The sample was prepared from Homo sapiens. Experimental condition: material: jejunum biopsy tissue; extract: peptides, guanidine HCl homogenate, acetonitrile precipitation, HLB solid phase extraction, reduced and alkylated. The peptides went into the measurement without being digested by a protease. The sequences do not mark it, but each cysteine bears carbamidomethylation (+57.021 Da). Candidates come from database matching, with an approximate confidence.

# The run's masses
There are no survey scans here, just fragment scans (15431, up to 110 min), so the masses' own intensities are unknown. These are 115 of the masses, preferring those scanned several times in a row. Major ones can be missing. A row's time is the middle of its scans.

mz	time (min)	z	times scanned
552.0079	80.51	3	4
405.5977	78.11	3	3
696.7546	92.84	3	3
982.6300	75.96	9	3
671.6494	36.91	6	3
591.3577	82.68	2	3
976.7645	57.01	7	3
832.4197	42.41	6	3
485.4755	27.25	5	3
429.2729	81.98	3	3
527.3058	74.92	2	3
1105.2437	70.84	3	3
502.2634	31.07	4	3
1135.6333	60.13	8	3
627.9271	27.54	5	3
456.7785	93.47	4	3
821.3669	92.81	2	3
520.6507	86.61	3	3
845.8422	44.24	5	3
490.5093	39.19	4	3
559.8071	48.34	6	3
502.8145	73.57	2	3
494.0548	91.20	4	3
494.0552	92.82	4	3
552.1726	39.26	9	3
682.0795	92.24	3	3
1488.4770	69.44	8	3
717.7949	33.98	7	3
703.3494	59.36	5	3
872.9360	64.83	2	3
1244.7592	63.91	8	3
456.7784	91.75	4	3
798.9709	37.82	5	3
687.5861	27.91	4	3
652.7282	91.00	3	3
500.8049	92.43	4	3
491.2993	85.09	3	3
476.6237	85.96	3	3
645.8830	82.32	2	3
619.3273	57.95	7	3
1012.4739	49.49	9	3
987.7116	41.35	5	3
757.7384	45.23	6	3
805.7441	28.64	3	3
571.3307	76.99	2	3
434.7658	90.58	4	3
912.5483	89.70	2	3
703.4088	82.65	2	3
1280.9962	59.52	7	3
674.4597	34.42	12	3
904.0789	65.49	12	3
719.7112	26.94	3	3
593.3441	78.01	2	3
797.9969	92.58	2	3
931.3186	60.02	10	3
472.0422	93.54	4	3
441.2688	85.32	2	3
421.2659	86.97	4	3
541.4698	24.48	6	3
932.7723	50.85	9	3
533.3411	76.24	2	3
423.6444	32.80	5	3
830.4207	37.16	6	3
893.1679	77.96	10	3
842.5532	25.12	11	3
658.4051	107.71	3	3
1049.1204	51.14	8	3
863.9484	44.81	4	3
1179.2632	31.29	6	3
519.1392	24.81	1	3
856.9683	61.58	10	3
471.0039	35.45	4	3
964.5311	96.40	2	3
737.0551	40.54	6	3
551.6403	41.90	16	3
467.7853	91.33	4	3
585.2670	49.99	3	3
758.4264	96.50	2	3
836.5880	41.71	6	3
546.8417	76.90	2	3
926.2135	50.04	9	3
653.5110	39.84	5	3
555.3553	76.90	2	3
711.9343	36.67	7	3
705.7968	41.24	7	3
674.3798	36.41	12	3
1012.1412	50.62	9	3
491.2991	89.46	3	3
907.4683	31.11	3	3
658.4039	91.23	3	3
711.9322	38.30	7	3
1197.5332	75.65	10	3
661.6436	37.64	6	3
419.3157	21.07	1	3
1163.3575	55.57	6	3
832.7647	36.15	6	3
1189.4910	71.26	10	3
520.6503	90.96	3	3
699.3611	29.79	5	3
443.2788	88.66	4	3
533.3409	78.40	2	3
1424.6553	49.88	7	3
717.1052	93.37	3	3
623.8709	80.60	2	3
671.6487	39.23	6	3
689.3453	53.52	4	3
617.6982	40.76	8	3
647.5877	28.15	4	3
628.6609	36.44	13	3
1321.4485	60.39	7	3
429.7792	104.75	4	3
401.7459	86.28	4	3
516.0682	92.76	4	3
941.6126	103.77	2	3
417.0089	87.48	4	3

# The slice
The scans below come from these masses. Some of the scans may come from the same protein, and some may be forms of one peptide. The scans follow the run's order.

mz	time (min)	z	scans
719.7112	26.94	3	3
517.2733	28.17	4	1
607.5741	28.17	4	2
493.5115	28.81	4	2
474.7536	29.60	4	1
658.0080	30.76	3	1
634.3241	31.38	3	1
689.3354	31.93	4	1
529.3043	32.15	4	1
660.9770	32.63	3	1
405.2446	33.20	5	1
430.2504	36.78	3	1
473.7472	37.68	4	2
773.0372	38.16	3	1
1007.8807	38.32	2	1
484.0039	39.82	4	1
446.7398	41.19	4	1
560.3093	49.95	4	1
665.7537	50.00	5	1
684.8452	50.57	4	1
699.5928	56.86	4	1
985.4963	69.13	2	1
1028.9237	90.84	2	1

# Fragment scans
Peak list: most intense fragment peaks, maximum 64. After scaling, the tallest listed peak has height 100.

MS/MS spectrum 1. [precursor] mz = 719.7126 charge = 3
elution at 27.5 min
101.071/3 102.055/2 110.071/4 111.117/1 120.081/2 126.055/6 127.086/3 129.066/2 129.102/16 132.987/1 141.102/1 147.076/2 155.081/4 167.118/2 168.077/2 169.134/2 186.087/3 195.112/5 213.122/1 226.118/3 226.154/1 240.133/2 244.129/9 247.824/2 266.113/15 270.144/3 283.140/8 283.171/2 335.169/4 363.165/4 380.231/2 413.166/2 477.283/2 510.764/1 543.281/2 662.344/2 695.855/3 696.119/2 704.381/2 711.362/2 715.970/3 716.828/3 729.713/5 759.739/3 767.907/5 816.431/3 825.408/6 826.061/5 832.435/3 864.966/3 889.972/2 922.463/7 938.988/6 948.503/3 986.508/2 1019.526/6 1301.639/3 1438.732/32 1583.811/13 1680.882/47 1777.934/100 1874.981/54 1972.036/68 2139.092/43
Proposed sequence: QGPPPPPGKPQGPPPQGGNKPQ
Conf.: firm, 99%
Source protein: Basic salivary proline-rich protein 1 (PRB1, P04280) (or a close relative)
Fragment assignments: y18 at 1777.934, y20 at 1972.036, y19 at 1874.981, y17 at 1680.882, b3-NH3 at 266.113, y16 at 1583.811, y2 at 244.129, b3 at 283.140, y9 at 922.463, y10 at 1019.526, y8 at 825.408, PP internal at 195.112, GP internal at 155.081, b4-NH3 at 363.165, y17-NH3++ at 832.435, a1 at 101.071, b2 at 186.087, y13 at 1301.639, GP-CO internal at 127.086, y2-H2O at 226.118, b20-H2O++ at 948.503, y1 at 147.076, PP-CO internal at 167.118, y20++ at 986.508, y1-H2O at 129.066, b2-H2O at 168.077, y5 at 543.281, PPPGK internal at 477.283, PPGK internal at 380.231, KP internal at 226.154

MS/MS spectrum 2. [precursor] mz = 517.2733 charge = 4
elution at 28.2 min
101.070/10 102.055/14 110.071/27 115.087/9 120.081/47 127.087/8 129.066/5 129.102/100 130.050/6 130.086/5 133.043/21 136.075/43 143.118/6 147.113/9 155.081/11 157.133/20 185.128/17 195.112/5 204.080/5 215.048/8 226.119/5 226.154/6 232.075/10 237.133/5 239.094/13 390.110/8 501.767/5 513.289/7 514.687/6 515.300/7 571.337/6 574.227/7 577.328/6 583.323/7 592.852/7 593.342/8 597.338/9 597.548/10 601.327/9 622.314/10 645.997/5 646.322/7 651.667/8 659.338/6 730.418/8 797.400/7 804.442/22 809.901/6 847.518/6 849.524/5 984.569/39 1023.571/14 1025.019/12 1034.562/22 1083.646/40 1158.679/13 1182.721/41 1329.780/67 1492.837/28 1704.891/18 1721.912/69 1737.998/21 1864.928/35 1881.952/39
Proposed sequence: IACNDYFVVHMKQKGKK
Conf.: firm, 99%
Source protein: Protein S100-A10 (S100A10, P60903)
Fragment assignments: y1-H2O at 129.102, y14 at 1721.912, y11 at 1329.780, immonium F at 120.081, immonium Y at 136.075, y10 at 1182.721, y9 at 1083.646, y15 at 1881.952, y8 at 984.569, y15-NH3 at 1864.928, y12 at 1492.837, immonium H at 110.071, y13++ at 804.442, immonium C(cam) at 133.043, a2 at 157.133, y14-NH3 at 1704.891, b2 at 185.128, AC internal at 232.075, immonium Q at 101.070, y1 at 147.113, y16+++ at 651.667, CND internal at 390.110, b5 at 574.227, y7 at 847.518, AC-CO internal at 204.080, y1-NH3 at 130.086, VH internal at 237.133

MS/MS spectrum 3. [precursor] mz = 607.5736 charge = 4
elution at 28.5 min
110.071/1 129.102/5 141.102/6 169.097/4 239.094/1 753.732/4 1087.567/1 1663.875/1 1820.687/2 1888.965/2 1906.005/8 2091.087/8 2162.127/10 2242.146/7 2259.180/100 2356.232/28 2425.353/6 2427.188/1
Proposed sequence: APPAGQPQGPPRPPQGGRPSRPPQ
Conf.: tentative, 60%
Source protein: Basic salivary proline-rich protein 1 (PRB1, P04280) (or a close relative), if the peptide is right
Fragment assignments: y22 at 2259.180, y23 at 2356.232, y21 at 2162.127, y18 at 1906.005, y20 at 2091.087, y22-NH3 at 2242.146, a2 at 141.102, b2 at 169.097, y22+++ at 753.732, y16-NH3 at 1663.875

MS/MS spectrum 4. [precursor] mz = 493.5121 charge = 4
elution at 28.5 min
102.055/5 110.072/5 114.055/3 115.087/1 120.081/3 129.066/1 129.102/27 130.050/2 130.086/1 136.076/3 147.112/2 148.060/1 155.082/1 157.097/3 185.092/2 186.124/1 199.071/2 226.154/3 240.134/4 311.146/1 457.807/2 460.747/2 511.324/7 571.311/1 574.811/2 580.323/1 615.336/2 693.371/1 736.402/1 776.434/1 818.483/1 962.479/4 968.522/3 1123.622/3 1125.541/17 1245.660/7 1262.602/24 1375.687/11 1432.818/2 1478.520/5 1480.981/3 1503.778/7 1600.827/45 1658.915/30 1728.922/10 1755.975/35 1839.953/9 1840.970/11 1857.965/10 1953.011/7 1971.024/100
Proposed sequence: [Acetyl]-AEKPKLHYSNIRGRME
Conf.: firm, 99%
Source protein: Glutathione S-transferase A2 (GSTA2, P09210)
Fragment assignments: parent at 1971.024, y13 at 1600.827, y10 at 1262.602, y9 at 1125.541, y11 at 1375.687, y15-H2O iso1 at 1840.970, y15 at 1857.965, y14 at 1728.922, y15-H2O at 1839.953, y12 at 1503.778, immonium E at 102.055, immonium H at 110.072, y8 at 962.479, immonium Y at 136.076, b1 at 114.055, y1-H2O at 130.050, y1 at 148.060

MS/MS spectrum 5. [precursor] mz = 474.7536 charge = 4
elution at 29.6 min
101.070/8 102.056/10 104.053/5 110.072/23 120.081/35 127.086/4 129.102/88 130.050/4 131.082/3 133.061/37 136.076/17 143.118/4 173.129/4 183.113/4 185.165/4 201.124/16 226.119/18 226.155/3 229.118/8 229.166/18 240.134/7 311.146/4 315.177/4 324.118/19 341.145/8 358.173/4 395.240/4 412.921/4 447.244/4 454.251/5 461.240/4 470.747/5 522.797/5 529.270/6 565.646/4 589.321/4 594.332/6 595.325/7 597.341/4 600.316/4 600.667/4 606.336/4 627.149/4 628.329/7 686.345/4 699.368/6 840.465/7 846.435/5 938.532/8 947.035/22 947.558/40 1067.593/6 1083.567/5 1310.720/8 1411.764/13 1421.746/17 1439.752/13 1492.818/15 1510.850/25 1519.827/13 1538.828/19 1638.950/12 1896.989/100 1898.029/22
Proposed sequence: VEKGDVAFVKHQTVPQN
Conf.: firm, 99%
Source protein: Serotransferrin (TF, P02787)
Fragment assignments: y1 at 133.061, immonium F at 120.081, immonium H at 110.072, b14 at 1538.828, b13-H2O at 1421.746, a2 at 201.124, a13 at 1411.764, b13 at 1439.752, immonium E at 102.056, immonium Q at 101.070, y3-NH3 at 341.145, b2 at 229.118, b6 at 628.329, b5 at 529.270, b7 at 699.368, b8 at 846.435, y3 at 358.173, y6 at 686.345

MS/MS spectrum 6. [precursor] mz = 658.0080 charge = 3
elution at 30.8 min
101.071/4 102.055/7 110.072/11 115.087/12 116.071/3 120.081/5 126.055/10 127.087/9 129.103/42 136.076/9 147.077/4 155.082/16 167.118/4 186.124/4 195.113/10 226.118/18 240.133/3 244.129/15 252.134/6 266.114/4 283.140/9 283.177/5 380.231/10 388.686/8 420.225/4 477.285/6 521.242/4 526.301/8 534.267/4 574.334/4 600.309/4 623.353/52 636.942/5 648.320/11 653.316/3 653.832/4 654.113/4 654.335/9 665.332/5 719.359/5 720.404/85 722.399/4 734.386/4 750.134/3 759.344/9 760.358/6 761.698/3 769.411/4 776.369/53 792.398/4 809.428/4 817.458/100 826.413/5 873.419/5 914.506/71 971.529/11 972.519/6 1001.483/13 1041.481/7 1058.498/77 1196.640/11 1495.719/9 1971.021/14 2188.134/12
Proposed sequence: PPPQGGNQPQGPPPPPGKPQ
Conf.: firm, 99%
Source protein: Basic salivary proline-rich protein 1 (PRB1, P04280) (or a close relative)
Fragment assignments: y8 at 817.458, y7 at 720.404, b11 at 1058.498, y9 at 914.506, b8 at 776.369, y6 at 623.353, y2-H2O at 226.118, GP internal at 155.082, y2 at 244.129, b10 at 1001.483, y12 at 1196.640, y10 at 971.529, b2 at 195.113, PPGK internal at 380.231, PQG internal at 283.140, GP-CO internal at 127.087, b8-NH3 at 759.344, y13-NH3++ at 654.335, y5 at 526.301, b11-NH3 at 1041.481, PPPGK internal at 477.285, GPP internal at 252.134, b9 at 873.419, PGK internal at 283.177, b4 at 420.225, a2 at 167.118, PPPPGK internal at 574.334, y1 at 147.077, GK internal at 186.124, b6 at 534.267, immonium Q at 101.071

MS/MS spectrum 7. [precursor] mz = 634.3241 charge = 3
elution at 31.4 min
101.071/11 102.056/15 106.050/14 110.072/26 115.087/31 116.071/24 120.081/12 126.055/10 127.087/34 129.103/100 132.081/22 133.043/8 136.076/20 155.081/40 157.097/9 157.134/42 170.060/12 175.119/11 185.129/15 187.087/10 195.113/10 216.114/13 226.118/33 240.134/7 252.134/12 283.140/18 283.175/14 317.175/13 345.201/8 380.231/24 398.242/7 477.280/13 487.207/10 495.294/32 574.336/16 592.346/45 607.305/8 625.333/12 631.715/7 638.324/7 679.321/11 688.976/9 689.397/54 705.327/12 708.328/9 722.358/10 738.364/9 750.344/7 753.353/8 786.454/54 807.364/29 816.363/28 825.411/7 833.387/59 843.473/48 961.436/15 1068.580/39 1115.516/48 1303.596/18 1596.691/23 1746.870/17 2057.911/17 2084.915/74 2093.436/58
Proposed sequence: GPPPQGGNQPQGPPPPPGKP
Conf.: firm, 99%
Source protein: Basic salivary proline-rich protein 1 (PRB1, P04280) (or a close relative)
Fragment assignments: b9 at 833.387, y8 at 786.454, y7 at 689.397, b12 at 1115.516, y9 at 843.473, y6 at 592.346, b2 at 155.081, y11 at 1068.580, a2 at 127.087, y5 at 495.294, b9-NH3 at 816.363, y1 at 116.071, y4-H2O at 380.231, PQG internal at 283.140, y18 at 1746.870, PPPPGK internal at 574.336, y3-H2O at 283.175, PPPGK internal at 477.280, b3 at 252.134, b8 at 705.327, immonium Q at 101.071, y7++ at 345.201, y17++ at 825.411, y4 at 398.242

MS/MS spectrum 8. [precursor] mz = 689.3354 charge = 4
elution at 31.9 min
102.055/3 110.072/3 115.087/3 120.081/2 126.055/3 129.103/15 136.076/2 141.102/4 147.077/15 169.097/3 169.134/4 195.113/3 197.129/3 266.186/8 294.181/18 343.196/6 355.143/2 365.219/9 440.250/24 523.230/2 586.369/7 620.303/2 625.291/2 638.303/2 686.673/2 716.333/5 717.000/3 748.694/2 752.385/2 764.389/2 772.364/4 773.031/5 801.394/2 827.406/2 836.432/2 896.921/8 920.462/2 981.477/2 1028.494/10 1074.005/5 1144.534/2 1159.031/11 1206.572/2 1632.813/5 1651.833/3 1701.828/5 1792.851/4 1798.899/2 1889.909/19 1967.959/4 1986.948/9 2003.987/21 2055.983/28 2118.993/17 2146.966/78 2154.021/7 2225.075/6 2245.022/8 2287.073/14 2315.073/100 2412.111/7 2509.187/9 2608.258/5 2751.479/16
Proposed sequence: KVDKTVERKCCVECPPCPAPPVAG
Conf.: firm, 99%
Source protein: Immunoglobulin heavy constant gamma 2 (IGHG2, P01859)
Fragment assignments: b19 at 2315.073, b17 at 2146.966, y5 at 440.250, b15 at 1889.909, PPV internal at 294.181, a17 at 2118.993, y2 at 147.077, a19 at 2287.073, b16 at 1986.948, APPV internal at 365.219, b21 at 2509.187, b14++ at 896.921, b20 at 2412.111, b3 at 343.196, b17++ at 1074.005, b22 at 2608.258, b13 at 1632.813, b17+++ at 716.333, b14 at 1792.851, PV-CO internal at 169.134, b19+++ at 772.364, PA-CO internal at 141.102, PP internal at 195.113, PV internal at 197.129, PA internal at 169.097, immonium E at 102.055, b12++ at 752.385, b18+++ at 748.694, b20++ at 1206.572, PPCPA internal at 523.230, CPP internal at 355.143

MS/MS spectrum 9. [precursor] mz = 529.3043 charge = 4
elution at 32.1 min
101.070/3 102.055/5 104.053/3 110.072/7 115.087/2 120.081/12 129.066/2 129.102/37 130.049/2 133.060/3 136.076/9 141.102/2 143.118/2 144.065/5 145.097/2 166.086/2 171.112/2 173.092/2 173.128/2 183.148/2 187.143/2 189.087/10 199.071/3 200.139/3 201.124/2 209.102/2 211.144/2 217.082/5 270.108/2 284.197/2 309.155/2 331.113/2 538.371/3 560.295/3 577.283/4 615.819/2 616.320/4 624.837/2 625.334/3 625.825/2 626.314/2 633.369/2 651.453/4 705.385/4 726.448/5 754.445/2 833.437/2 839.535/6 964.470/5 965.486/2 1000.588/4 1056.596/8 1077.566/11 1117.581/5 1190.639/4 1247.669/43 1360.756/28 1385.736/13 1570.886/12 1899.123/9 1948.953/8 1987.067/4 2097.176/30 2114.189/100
Proposed sequence: DTAKKPIIGILMQKCRNK
Conf.: firm, 99%
Source protein: Gamma-glutamyl hydrolase (GGH, Q92820)
Fragment assignments: parent at 2114.189, y10 at 1247.669, y1-H2O at 129.102, y11 at 1360.756, y13 at 1570.886, y8 at 1077.566, a2 at 189.087, a7 at 726.448, b2 at 217.082, y7 at 964.470, y4 at 577.283, y9 at 1190.639, y5 at 705.385, immonium M at 104.053, immonium Q at 101.070, b2-H2O at 199.071, y6 at 833.437, y10-NH3++ at 615.819, IIG internal at 284.197, b3-H2O at 270.108, y16+++ at 633.369, b7 at 754.445

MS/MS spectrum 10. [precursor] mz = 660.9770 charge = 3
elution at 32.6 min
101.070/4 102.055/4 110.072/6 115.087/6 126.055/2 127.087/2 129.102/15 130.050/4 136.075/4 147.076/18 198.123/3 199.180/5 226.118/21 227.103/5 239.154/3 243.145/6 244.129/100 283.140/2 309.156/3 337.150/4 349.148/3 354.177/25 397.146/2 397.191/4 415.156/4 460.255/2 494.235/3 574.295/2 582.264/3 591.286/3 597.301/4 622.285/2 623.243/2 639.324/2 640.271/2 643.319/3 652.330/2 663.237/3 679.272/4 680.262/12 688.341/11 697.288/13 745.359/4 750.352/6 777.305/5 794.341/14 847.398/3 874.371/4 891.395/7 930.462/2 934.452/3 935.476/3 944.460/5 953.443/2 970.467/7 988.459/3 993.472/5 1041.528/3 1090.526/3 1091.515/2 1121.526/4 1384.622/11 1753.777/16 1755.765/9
Proposed sequence: EGNNPQGPPPPAGGNPQQPQ
Conf.: good, 90%
Source protein: Basic salivary proline-rich protein 1 (PRB1, P04280) (or a close relative)
Fragment assignments: y2 at 244.129, y3-H2O at 354.177, y2-H2O at 226.118, y1 at 147.076, b8 at 794.341, b7 at 697.288, b7-NH3 at 680.262, b15 at 1384.622, b9 at 891.395, y2-NH3 at 227.103, y10 at 993.472, y1-NH3 at 130.050, y5 at 597.301, immonium Q at 101.070, b4 at 415.156, b9-NH3 at 874.371, a1 at 102.055, b7-H2O at 679.272, PPAGGN internal at 494.235, y11 at 1090.526, PPPPA internal at 460.255, PQG internal at 283.140, PQGPPP internal at 574.295, b6 at 640.271, b6-NH3 at 623.243, b4-H2O at 397.146

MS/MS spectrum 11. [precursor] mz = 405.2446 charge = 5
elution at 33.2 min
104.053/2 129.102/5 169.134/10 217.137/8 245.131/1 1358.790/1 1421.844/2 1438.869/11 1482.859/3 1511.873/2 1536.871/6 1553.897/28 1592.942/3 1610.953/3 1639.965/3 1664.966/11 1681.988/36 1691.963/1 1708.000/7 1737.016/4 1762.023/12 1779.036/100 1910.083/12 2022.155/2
Proposed sequence: IQINSLLKLKSEADKPKP
Conf.: speculative, 25%
Competing matches: LSKTALKNQRKHEAKKAA - speculative, 15%
Source protein: Ankyrin repeat domain-containing protein 12 (ANKRD12, Q6UB98), if the peptide is right
Fragment assignments under the best match: b16 at 1779.036, b15 at 1681.988, b14 at 1553.897, b16-NH3 at 1762.023, b15-NH3 at 1664.966, b13 at 1438.869, b14-NH3 at 1536.871, b13-NH3 at 1421.844

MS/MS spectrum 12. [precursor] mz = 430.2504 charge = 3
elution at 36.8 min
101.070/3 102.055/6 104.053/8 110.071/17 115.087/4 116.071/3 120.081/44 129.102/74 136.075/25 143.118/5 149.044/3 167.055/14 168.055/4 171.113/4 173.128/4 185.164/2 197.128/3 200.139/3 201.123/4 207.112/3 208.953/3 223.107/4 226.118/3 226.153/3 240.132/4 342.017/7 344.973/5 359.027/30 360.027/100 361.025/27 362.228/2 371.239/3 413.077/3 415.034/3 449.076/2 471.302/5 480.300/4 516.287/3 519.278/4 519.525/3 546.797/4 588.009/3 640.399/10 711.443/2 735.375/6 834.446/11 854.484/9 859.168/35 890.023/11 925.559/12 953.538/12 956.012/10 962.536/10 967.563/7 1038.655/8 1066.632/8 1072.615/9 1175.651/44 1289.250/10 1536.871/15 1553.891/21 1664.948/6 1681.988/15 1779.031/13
Proposed sequence: LGGVKVERQVFG
Conf.: firm, 99%
Source protein: Cathepsin D (CTSD, P07339)
Fragment assignments: y11 at 1175.651, immonium F at 120.081, y7 at 834.446, y8 at 962.536, b10 at 1066.632, b9 at 967.563, y6 at 735.375, immonium E at 102.055, a2 at 143.118, y2 at 223.107, b2 at 171.113, immonium Q at 101.070, a3 at 200.139

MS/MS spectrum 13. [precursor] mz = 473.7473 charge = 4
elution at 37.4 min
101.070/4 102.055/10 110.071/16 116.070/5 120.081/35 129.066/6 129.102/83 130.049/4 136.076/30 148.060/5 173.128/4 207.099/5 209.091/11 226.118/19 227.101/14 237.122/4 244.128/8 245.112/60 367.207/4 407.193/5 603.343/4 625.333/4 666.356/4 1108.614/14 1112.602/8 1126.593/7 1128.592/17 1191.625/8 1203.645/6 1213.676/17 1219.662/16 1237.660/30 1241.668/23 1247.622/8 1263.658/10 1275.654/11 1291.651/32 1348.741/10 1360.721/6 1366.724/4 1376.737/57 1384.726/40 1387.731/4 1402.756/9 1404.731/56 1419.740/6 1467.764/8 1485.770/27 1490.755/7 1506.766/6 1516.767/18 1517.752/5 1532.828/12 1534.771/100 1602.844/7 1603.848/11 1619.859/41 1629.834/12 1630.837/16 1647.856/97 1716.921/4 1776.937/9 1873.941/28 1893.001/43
Proposed sequence: DKYTFELSRRTHLPE
Conf.: firm, 99%
Source protein: Vitamin D-binding protein (GC, P02774)
Fragment assignments: b12 at 1534.771, b13 at 1647.856, y2 at 245.112, a13 at 1619.859, y11 at 1384.726, immonium F at 120.081, immonium Y at 136.076, y10 at 1237.660, y12 at 1485.770, b2-H2O at 226.118, b12-H2O at 1516.767, immonium H at 110.071, b13-NH3 at 1630.837, b2-NH3 at 227.101, y9 at 1108.614, b13-H2O at 1629.834, immonium E at 102.055, y14 at 1776.937, y12-H2O at 1467.764, b2 at 244.128, a12 at 1506.766, y1 at 148.060, b12-NH3 at 1517.752, b3 at 407.193, y11-H2O at 1366.724, y1-H2O at 130.049

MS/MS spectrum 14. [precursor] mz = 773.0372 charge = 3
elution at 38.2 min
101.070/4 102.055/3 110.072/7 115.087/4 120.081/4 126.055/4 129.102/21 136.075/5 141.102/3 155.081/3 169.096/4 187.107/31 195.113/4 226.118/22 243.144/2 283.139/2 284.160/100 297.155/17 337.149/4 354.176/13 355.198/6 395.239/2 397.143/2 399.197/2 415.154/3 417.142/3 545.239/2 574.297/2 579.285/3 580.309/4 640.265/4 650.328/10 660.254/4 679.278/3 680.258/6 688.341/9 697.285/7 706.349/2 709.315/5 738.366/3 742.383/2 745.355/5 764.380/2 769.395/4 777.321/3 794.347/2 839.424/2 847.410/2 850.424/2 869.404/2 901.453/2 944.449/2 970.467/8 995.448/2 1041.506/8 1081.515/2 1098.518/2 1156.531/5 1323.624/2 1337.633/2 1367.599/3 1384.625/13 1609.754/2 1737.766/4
Relative to scan 10, the neutral mass is about 336.18 Da heavier. The peaks in common include that scan's b4, b6, b7, b8 and b15. Moved by the same mass: that scan's y2 to 580.309 (y6 here).
Proposed sequence: EGNNPQGPPPPAGGNPQQPQAPPA
Conf.: good, 90%
Source protein: Basic salivary proline-rich protein 1 (PRB1, P04280) (or a close relative)
Fragment assignments: y3 at 284.160, y2 at 187.107, PQ internal at 226.118, PQA internal at 297.155, b15 at 1384.625, PQQ internal at 354.176, PQQPQA internal at 650.328, b7 at 697.285, b7-NH3 at 680.258, y4 at 355.198, b12 at 1156.531, b6 at 640.265, b18 at 1737.766, y6 at 580.309, y2-H2O at 169.096, immonium Q at 101.070, PP internal at 195.113, a1 at 102.055, b4 at 415.154, b15-NH3 at 1367.599, GP internal at 155.081, PQQPQ internal at 579.285, b7-H2O at 679.278, b8-NH3 at 777.321, b8 at 794.347, PQGPPP internal at 574.297, PQG internal at 283.139, b17 at 1609.754, b4-H2O at 397.143

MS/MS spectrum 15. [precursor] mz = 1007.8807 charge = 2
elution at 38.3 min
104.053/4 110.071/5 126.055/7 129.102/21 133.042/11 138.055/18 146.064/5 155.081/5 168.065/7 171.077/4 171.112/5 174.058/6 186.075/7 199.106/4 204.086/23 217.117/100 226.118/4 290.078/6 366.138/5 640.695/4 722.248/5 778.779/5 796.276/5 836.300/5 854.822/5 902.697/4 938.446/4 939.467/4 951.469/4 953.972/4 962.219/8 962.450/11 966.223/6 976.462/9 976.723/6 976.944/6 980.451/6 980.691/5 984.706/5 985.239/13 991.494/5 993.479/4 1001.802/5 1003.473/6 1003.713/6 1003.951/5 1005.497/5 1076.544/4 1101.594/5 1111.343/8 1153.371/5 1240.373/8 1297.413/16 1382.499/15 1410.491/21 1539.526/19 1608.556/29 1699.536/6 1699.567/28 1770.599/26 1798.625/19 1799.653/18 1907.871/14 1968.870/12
Proposed sequence: MRCGGCCNDEGLECVPT
Conf.: firm, 99%
Source protein: Vascular endothelial growth factor A, long form (VEGFA, P15692)
Fragment assignments: y2 at 217.117, b14 at 1699.567, b12 at 1410.491, b13 at 1539.526, b15 at 1798.625, b11 at 1297.413, a12 at 1382.499, immonium C(cam) at 133.042, b9 at 1111.343, b10 at 1240.373, b6 at 722.248, b11-NH3++ at 640.695, immonium M at 104.053, y2-H2O at 199.106

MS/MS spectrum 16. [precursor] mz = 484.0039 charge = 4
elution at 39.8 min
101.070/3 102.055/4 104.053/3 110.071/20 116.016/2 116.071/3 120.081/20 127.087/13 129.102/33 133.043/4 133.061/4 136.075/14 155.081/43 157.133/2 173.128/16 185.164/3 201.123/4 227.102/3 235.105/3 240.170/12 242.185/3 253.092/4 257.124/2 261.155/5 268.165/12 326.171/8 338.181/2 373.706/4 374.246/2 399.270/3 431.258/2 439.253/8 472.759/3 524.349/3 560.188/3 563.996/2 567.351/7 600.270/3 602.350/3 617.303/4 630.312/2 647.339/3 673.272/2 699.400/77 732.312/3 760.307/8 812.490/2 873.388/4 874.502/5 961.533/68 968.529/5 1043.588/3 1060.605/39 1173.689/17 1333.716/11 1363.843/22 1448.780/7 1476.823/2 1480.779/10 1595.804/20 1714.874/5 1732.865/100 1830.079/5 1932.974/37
Proposed sequence: SIHDFCLVSKVVGRCR
Conf.: firm, 99%
Source protein: Kunitz-type protease inhibitor 2 (SPINT2, O43291)
Fragment assignments: y14 at 1732.865, y8 at 961.533, y9 at 1060.605, parent at 1932.974, immonium H at 110.071, y13 at 1595.804, immonium F at 120.081, y10 at 1173.689, a2 at 173.128, y11 at 1333.716, y12 at 1480.779, b6 at 760.307, y7 at 874.502, y14-H2O at 1714.874, y6++ at 373.706, HD internal at 253.092, b7 at 873.388, b2 at 201.123, immonium C(cam) at 133.043, y8-NH3++ at 472.759, a6 at 732.312, y9-NH3 at 1043.588, y5 at 647.339, HDFC internal at 560.188, b5 at 600.270, b3 at 338.181, y5-NH3 at 630.312

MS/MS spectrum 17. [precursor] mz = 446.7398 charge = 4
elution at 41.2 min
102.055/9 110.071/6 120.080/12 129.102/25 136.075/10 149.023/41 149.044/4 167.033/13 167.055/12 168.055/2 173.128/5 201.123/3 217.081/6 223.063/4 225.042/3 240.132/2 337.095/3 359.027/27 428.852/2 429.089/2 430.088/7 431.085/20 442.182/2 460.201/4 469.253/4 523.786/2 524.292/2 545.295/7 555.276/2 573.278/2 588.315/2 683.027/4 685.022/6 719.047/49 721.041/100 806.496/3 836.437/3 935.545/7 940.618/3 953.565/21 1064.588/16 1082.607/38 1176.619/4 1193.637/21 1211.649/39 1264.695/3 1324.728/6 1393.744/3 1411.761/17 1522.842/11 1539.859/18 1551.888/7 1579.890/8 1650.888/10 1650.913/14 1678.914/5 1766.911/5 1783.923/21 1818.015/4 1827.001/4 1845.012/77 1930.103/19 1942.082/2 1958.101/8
Proposed sequence: DEKSLEESRKIFRF
Conf.: firm, 99%
Source protein: Glutathione S-transferase A2 (GSTA2, P09210)
Fragment assignments: y9 at 1211.649, y8 at 1082.607, y9-H2O at 1193.637, parent at 1783.923, y7 at 953.565, y12 at 1539.859, y11 at 1411.761, y8-H2O at 1064.588, immonium F at 120.080, y12-NH3 at 1522.842, y13-H2O at 1650.888, immonium E at 102.055, y7-H2O at 935.545, y10 at 1324.728, a2 at 217.081, b4 at 460.201, y3 at 469.253, y11-H2O at 1393.744, b5-H2O at 555.276, b5 at 573.278

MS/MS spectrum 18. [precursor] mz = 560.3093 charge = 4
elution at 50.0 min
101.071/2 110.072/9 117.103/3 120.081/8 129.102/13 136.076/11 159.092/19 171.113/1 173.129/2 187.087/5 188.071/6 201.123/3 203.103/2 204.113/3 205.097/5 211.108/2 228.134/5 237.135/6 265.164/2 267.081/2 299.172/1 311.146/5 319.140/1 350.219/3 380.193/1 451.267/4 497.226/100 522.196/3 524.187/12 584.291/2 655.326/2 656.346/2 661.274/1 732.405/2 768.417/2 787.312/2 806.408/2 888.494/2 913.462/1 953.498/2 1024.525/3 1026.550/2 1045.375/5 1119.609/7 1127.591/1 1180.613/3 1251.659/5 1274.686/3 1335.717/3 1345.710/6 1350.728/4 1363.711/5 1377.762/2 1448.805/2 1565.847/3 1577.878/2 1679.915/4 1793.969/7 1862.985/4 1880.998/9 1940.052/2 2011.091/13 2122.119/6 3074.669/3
Proposed sequence: VQAAYQKVVAGVANALAHKYH
Conf.: firm, 99%
Source protein: Hemoglobin subunit beta (HBB, P68871) (or a close relative)
Fragment assignments: y19 at 2011.091, immonium Y at 136.076, immonium H at 110.072, parent++ at 1119.609, y20-NH3 at 2122.119, b2 at 228.134, y12 at 1251.659, y13 at 1350.728, y11 at 1180.613, y9 at 1024.525, b2-NH3 at 211.108, y8 at 953.498, b8 at 888.494, y5 at 655.326, y15 at 1577.878, y4 at 584.291, y18 at 1940.052, y6 at 768.417, immonium Q at 101.071, y2 at 319.140, b3 at 299.172

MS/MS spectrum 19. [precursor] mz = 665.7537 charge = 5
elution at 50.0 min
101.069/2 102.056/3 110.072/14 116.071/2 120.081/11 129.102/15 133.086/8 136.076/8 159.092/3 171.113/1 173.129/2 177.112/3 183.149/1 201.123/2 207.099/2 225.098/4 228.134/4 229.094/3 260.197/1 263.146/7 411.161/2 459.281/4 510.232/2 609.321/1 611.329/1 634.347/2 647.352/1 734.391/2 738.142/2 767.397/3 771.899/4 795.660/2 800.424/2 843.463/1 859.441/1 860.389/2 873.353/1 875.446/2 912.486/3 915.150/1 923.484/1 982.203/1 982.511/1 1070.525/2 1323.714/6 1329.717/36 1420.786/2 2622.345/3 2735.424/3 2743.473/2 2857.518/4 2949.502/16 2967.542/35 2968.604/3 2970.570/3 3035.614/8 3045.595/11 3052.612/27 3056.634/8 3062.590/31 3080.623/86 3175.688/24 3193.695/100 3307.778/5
Proposed sequence: no peptide assigned

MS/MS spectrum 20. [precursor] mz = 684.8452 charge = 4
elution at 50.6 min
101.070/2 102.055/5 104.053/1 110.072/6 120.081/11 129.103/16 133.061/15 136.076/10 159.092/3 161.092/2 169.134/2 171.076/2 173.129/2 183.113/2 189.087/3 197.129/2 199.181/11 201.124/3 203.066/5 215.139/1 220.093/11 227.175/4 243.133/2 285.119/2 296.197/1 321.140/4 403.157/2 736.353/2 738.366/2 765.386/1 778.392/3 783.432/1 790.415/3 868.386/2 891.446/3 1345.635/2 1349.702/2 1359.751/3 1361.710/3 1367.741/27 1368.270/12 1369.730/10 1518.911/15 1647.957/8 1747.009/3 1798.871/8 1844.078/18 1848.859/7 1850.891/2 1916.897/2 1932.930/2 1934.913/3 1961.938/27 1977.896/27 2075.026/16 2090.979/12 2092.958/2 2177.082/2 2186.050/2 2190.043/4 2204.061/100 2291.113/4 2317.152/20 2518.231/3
Proposed sequence: IIGGTECKPHSRPYMAYLEIVTSN
Conf.: good, 90%
Source protein: Chymase (CMA1, P23946)
Fragment assignments: b19 at 2204.061, b17 at 1961.938, b20 at 2317.152, b18 at 2075.026, y1 at 133.061, a2 at 199.181, y2 at 220.093, immonium Y at 136.076, b16 at 1798.871, immonium H at 110.072, y2-NH3 at 203.066, immonium E at 102.055, y3 at 321.140, b2 at 227.175, TS internal at 189.087, VT internal at 201.124, b19-H2O at 2186.050, TS-H2O internal at 171.076, LE internal at 243.133, VT-H2O internal at 183.113, VT-CO internal at 173.129, PHSRPY internal at 738.366, TS-CO internal at 161.092, immonium M at 104.053, LE-CO internal at 215.139

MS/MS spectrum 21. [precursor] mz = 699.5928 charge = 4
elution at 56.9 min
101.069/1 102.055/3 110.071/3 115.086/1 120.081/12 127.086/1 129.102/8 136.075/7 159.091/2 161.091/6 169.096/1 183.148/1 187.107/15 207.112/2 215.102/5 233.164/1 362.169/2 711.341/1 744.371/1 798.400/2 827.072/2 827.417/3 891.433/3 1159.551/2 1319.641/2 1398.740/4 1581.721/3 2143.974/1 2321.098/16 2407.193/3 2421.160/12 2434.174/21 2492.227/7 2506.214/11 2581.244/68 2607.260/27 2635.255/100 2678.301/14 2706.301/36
Proposed sequence: DVFIGRYYTVFDRDNNRVGFAEAA
Conf.: good, 90%
Source protein: Cathepsin D (CTSD, P07339)
Fragment assignments: b22 at 2635.255, y22 at 2581.244, b23 at 2706.301, a22 at 2607.260, y21 at 2434.174, y20 at 2321.098, a2 at 187.107, a23 at 2678.301, immonium F at 120.081, b21 at 2506.214, immonium Y at 136.075, y2 at 161.091, b2 at 215.102, y16++ at 891.433, immonium E at 102.055, y14 at 1581.721, y12 at 1319.641, b3 at 362.169, b18+++ at 744.371, b17+++ at 711.341

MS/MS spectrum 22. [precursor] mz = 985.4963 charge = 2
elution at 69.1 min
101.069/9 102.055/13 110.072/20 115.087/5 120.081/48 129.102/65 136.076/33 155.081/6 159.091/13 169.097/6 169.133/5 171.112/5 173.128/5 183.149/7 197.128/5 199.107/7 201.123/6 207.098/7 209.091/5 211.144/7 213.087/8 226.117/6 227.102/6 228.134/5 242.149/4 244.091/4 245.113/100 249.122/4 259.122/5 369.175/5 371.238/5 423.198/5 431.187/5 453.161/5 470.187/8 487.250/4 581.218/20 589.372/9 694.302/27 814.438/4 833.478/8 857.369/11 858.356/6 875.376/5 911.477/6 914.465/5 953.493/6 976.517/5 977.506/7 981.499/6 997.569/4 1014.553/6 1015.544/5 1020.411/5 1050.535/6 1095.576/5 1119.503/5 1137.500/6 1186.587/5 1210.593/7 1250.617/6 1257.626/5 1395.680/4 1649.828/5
Proposed sequence: EPEDQLYYVKFLSLPE
Conf.: good, 90%
Source protein: Probable serine carboxypeptidase CPVL (CPVL, Q9H3G5)
Fragment assignments: y2 at 245.113, immonium F at 120.081, immonium Y at 136.076, b6-H2O at 694.302, b5-H2O at 581.218, a1 at 102.055, b7-H2O at 857.369, PEDQ internal at 470.187, y7 at 833.478, LP internal at 211.144, LP-CO internal at 183.149, a2 at 199.107, LS internal at 201.123, b2 at 227.102, b9 at 1137.500, b7-NH3 at 858.356, LS-CO internal at 173.128, b4-H2O at 453.161, b9-H2O at 1119.503, b7 at 875.376, b2-H2O at 209.091, DQ internal at 244.091, QL internal at 242.149

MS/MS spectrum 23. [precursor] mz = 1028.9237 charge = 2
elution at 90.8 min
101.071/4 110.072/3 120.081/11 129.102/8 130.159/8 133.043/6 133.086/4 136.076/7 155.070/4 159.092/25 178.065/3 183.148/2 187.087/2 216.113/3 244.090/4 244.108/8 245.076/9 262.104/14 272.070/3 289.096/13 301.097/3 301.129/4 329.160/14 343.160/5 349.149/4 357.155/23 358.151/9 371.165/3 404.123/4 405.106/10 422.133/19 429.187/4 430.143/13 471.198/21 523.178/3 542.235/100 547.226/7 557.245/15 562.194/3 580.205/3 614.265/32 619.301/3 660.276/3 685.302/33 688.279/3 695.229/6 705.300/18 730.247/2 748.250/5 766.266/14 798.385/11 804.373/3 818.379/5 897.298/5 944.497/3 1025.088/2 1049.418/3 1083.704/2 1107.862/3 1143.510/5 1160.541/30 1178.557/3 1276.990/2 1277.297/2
Proposed sequence: [Acetyl]-AGWNAYIDNLMADGTCQD
Conf.: firm, 99%
Source protein: Profilin-1 (PFN1, P07737)
Fragment assignments: b5 at 542.235, b10 at 1160.541, immonium W at 159.092, b3 at 357.155, b4 at 471.198, y3 at 422.133, b6 at 705.300, y2 at 262.104, y7 at 766.266, a3 at 329.160, CQ internal at 289.096, y3-NH3 at 405.106, y2-NH3 at 245.076, GWN internal at 358.151, GW internal at 244.108, immonium Y at 136.076, immonium C(cam) at 133.043, y6 at 695.229, b10-NH3 at 1143.510, b7 at 818.379, y8 at 897.298, y7-H2O at 748.250, IDN internal at 343.160, y2-H2O at 244.090, y3-H2O at 404.123, immonium Q at 101.071, GWNA internal at 429.187, NAY internal at 349.149, WN internal at 301.129, GW-CO internal at 216.113, y5-H2O at 562.194, y5 at 580.205, b6-NH3 at 688.279, y4 at 523.178

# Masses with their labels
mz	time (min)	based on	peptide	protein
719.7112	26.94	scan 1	QGPPPPPGKPQGPPPQGGNKPQ	PRB1 (or a close relative)
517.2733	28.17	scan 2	IACNDYFVVHMKQKGKK	S100A10
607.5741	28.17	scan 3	APPAGQPQGPPRPPQGGRPSRPPQ (uncertain)	PRB1 (or a close relative), if the peptide is right
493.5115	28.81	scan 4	[Acetyl]-AEKPKLHYSNIRGRME	GSTA2
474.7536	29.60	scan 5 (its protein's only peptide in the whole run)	VEKGDVAFVKHQTVPQN	TF (rests on one peptide)
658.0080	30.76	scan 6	PPPQGGNQPQGPPPPPGKPQ	PRB1 (or a close relative)
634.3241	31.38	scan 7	GPPPQGGNQPQGPPPPPGKP	PRB1 (or a close relative)
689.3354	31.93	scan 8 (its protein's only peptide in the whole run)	KVDKTVERKCCVECPPCPAPPVAG	IGHG2 (rests on one peptide)
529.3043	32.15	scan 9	DTAKKPIIGILMQKCRNK	GGH
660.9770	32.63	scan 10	EGNNPQGPPPPAGGNPQQPQ	PRB1 (or a close relative)
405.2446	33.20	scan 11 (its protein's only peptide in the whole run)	IQINSLLKLKSEADKPKP (only a guess)	ANKRD12, if the peptide is right (rests on one peptide)
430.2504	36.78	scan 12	LGGVKVERQVFG	CTSD
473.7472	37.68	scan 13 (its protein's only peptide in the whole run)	DKYTFELSRRTHLPE	GC (rests on one peptide)
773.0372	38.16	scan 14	EGNNPQGPPPPAGGNPQQPQAPPA	PRB1 (or a close relative)
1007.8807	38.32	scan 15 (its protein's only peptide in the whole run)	MRCGGCCNDEGLECVPT	VEGFA (rests on one peptide)
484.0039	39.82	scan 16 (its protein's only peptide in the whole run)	SIHDFCLVSKVVGRCR	SPINT2 (rests on one peptide)
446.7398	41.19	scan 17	DEKSLEESRKIFRF	GSTA2
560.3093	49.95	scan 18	VQAAYQKVVAGVANALAHKYH	HBB (or a close relative)
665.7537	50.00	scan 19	unlabelled	-
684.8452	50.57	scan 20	IIGGTECKPHSRPYMAYLEIVTSN	CMA1
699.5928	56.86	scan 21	DVFIGRYYTVFDRDNNRVGFAEAA	CTSD
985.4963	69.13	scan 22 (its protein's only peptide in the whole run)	EPEDQLYYVKFLSLPE	CPVL (rests on one peptide)
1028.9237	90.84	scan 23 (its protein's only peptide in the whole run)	[Acetyl]-AGWNAYIDNLMADGTCQD	PFN1 (rests on one peptide)

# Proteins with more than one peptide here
- Scans 1, 6, 7, 10 and 14: 5 peptides of Basic salivary proline-rich protein 1 (PRB1, P04280). These scans cover residues 48-69, 99-119 and 349-372 of its 392 residues. Each could also come from a close relative. Scan 3 may belong here too.
- Scans 4 and 17: 2 peptides of Glutathione S-transferase A2 (GSTA2, P09210). These scans cover residues 2-17 and 209-222 of its 222 residues.
- Scans 12 and 21: 2 peptides of Cathepsin D (CTSD, P07339). These scans cover residues 169-180 and 387-410 of its 412 residues.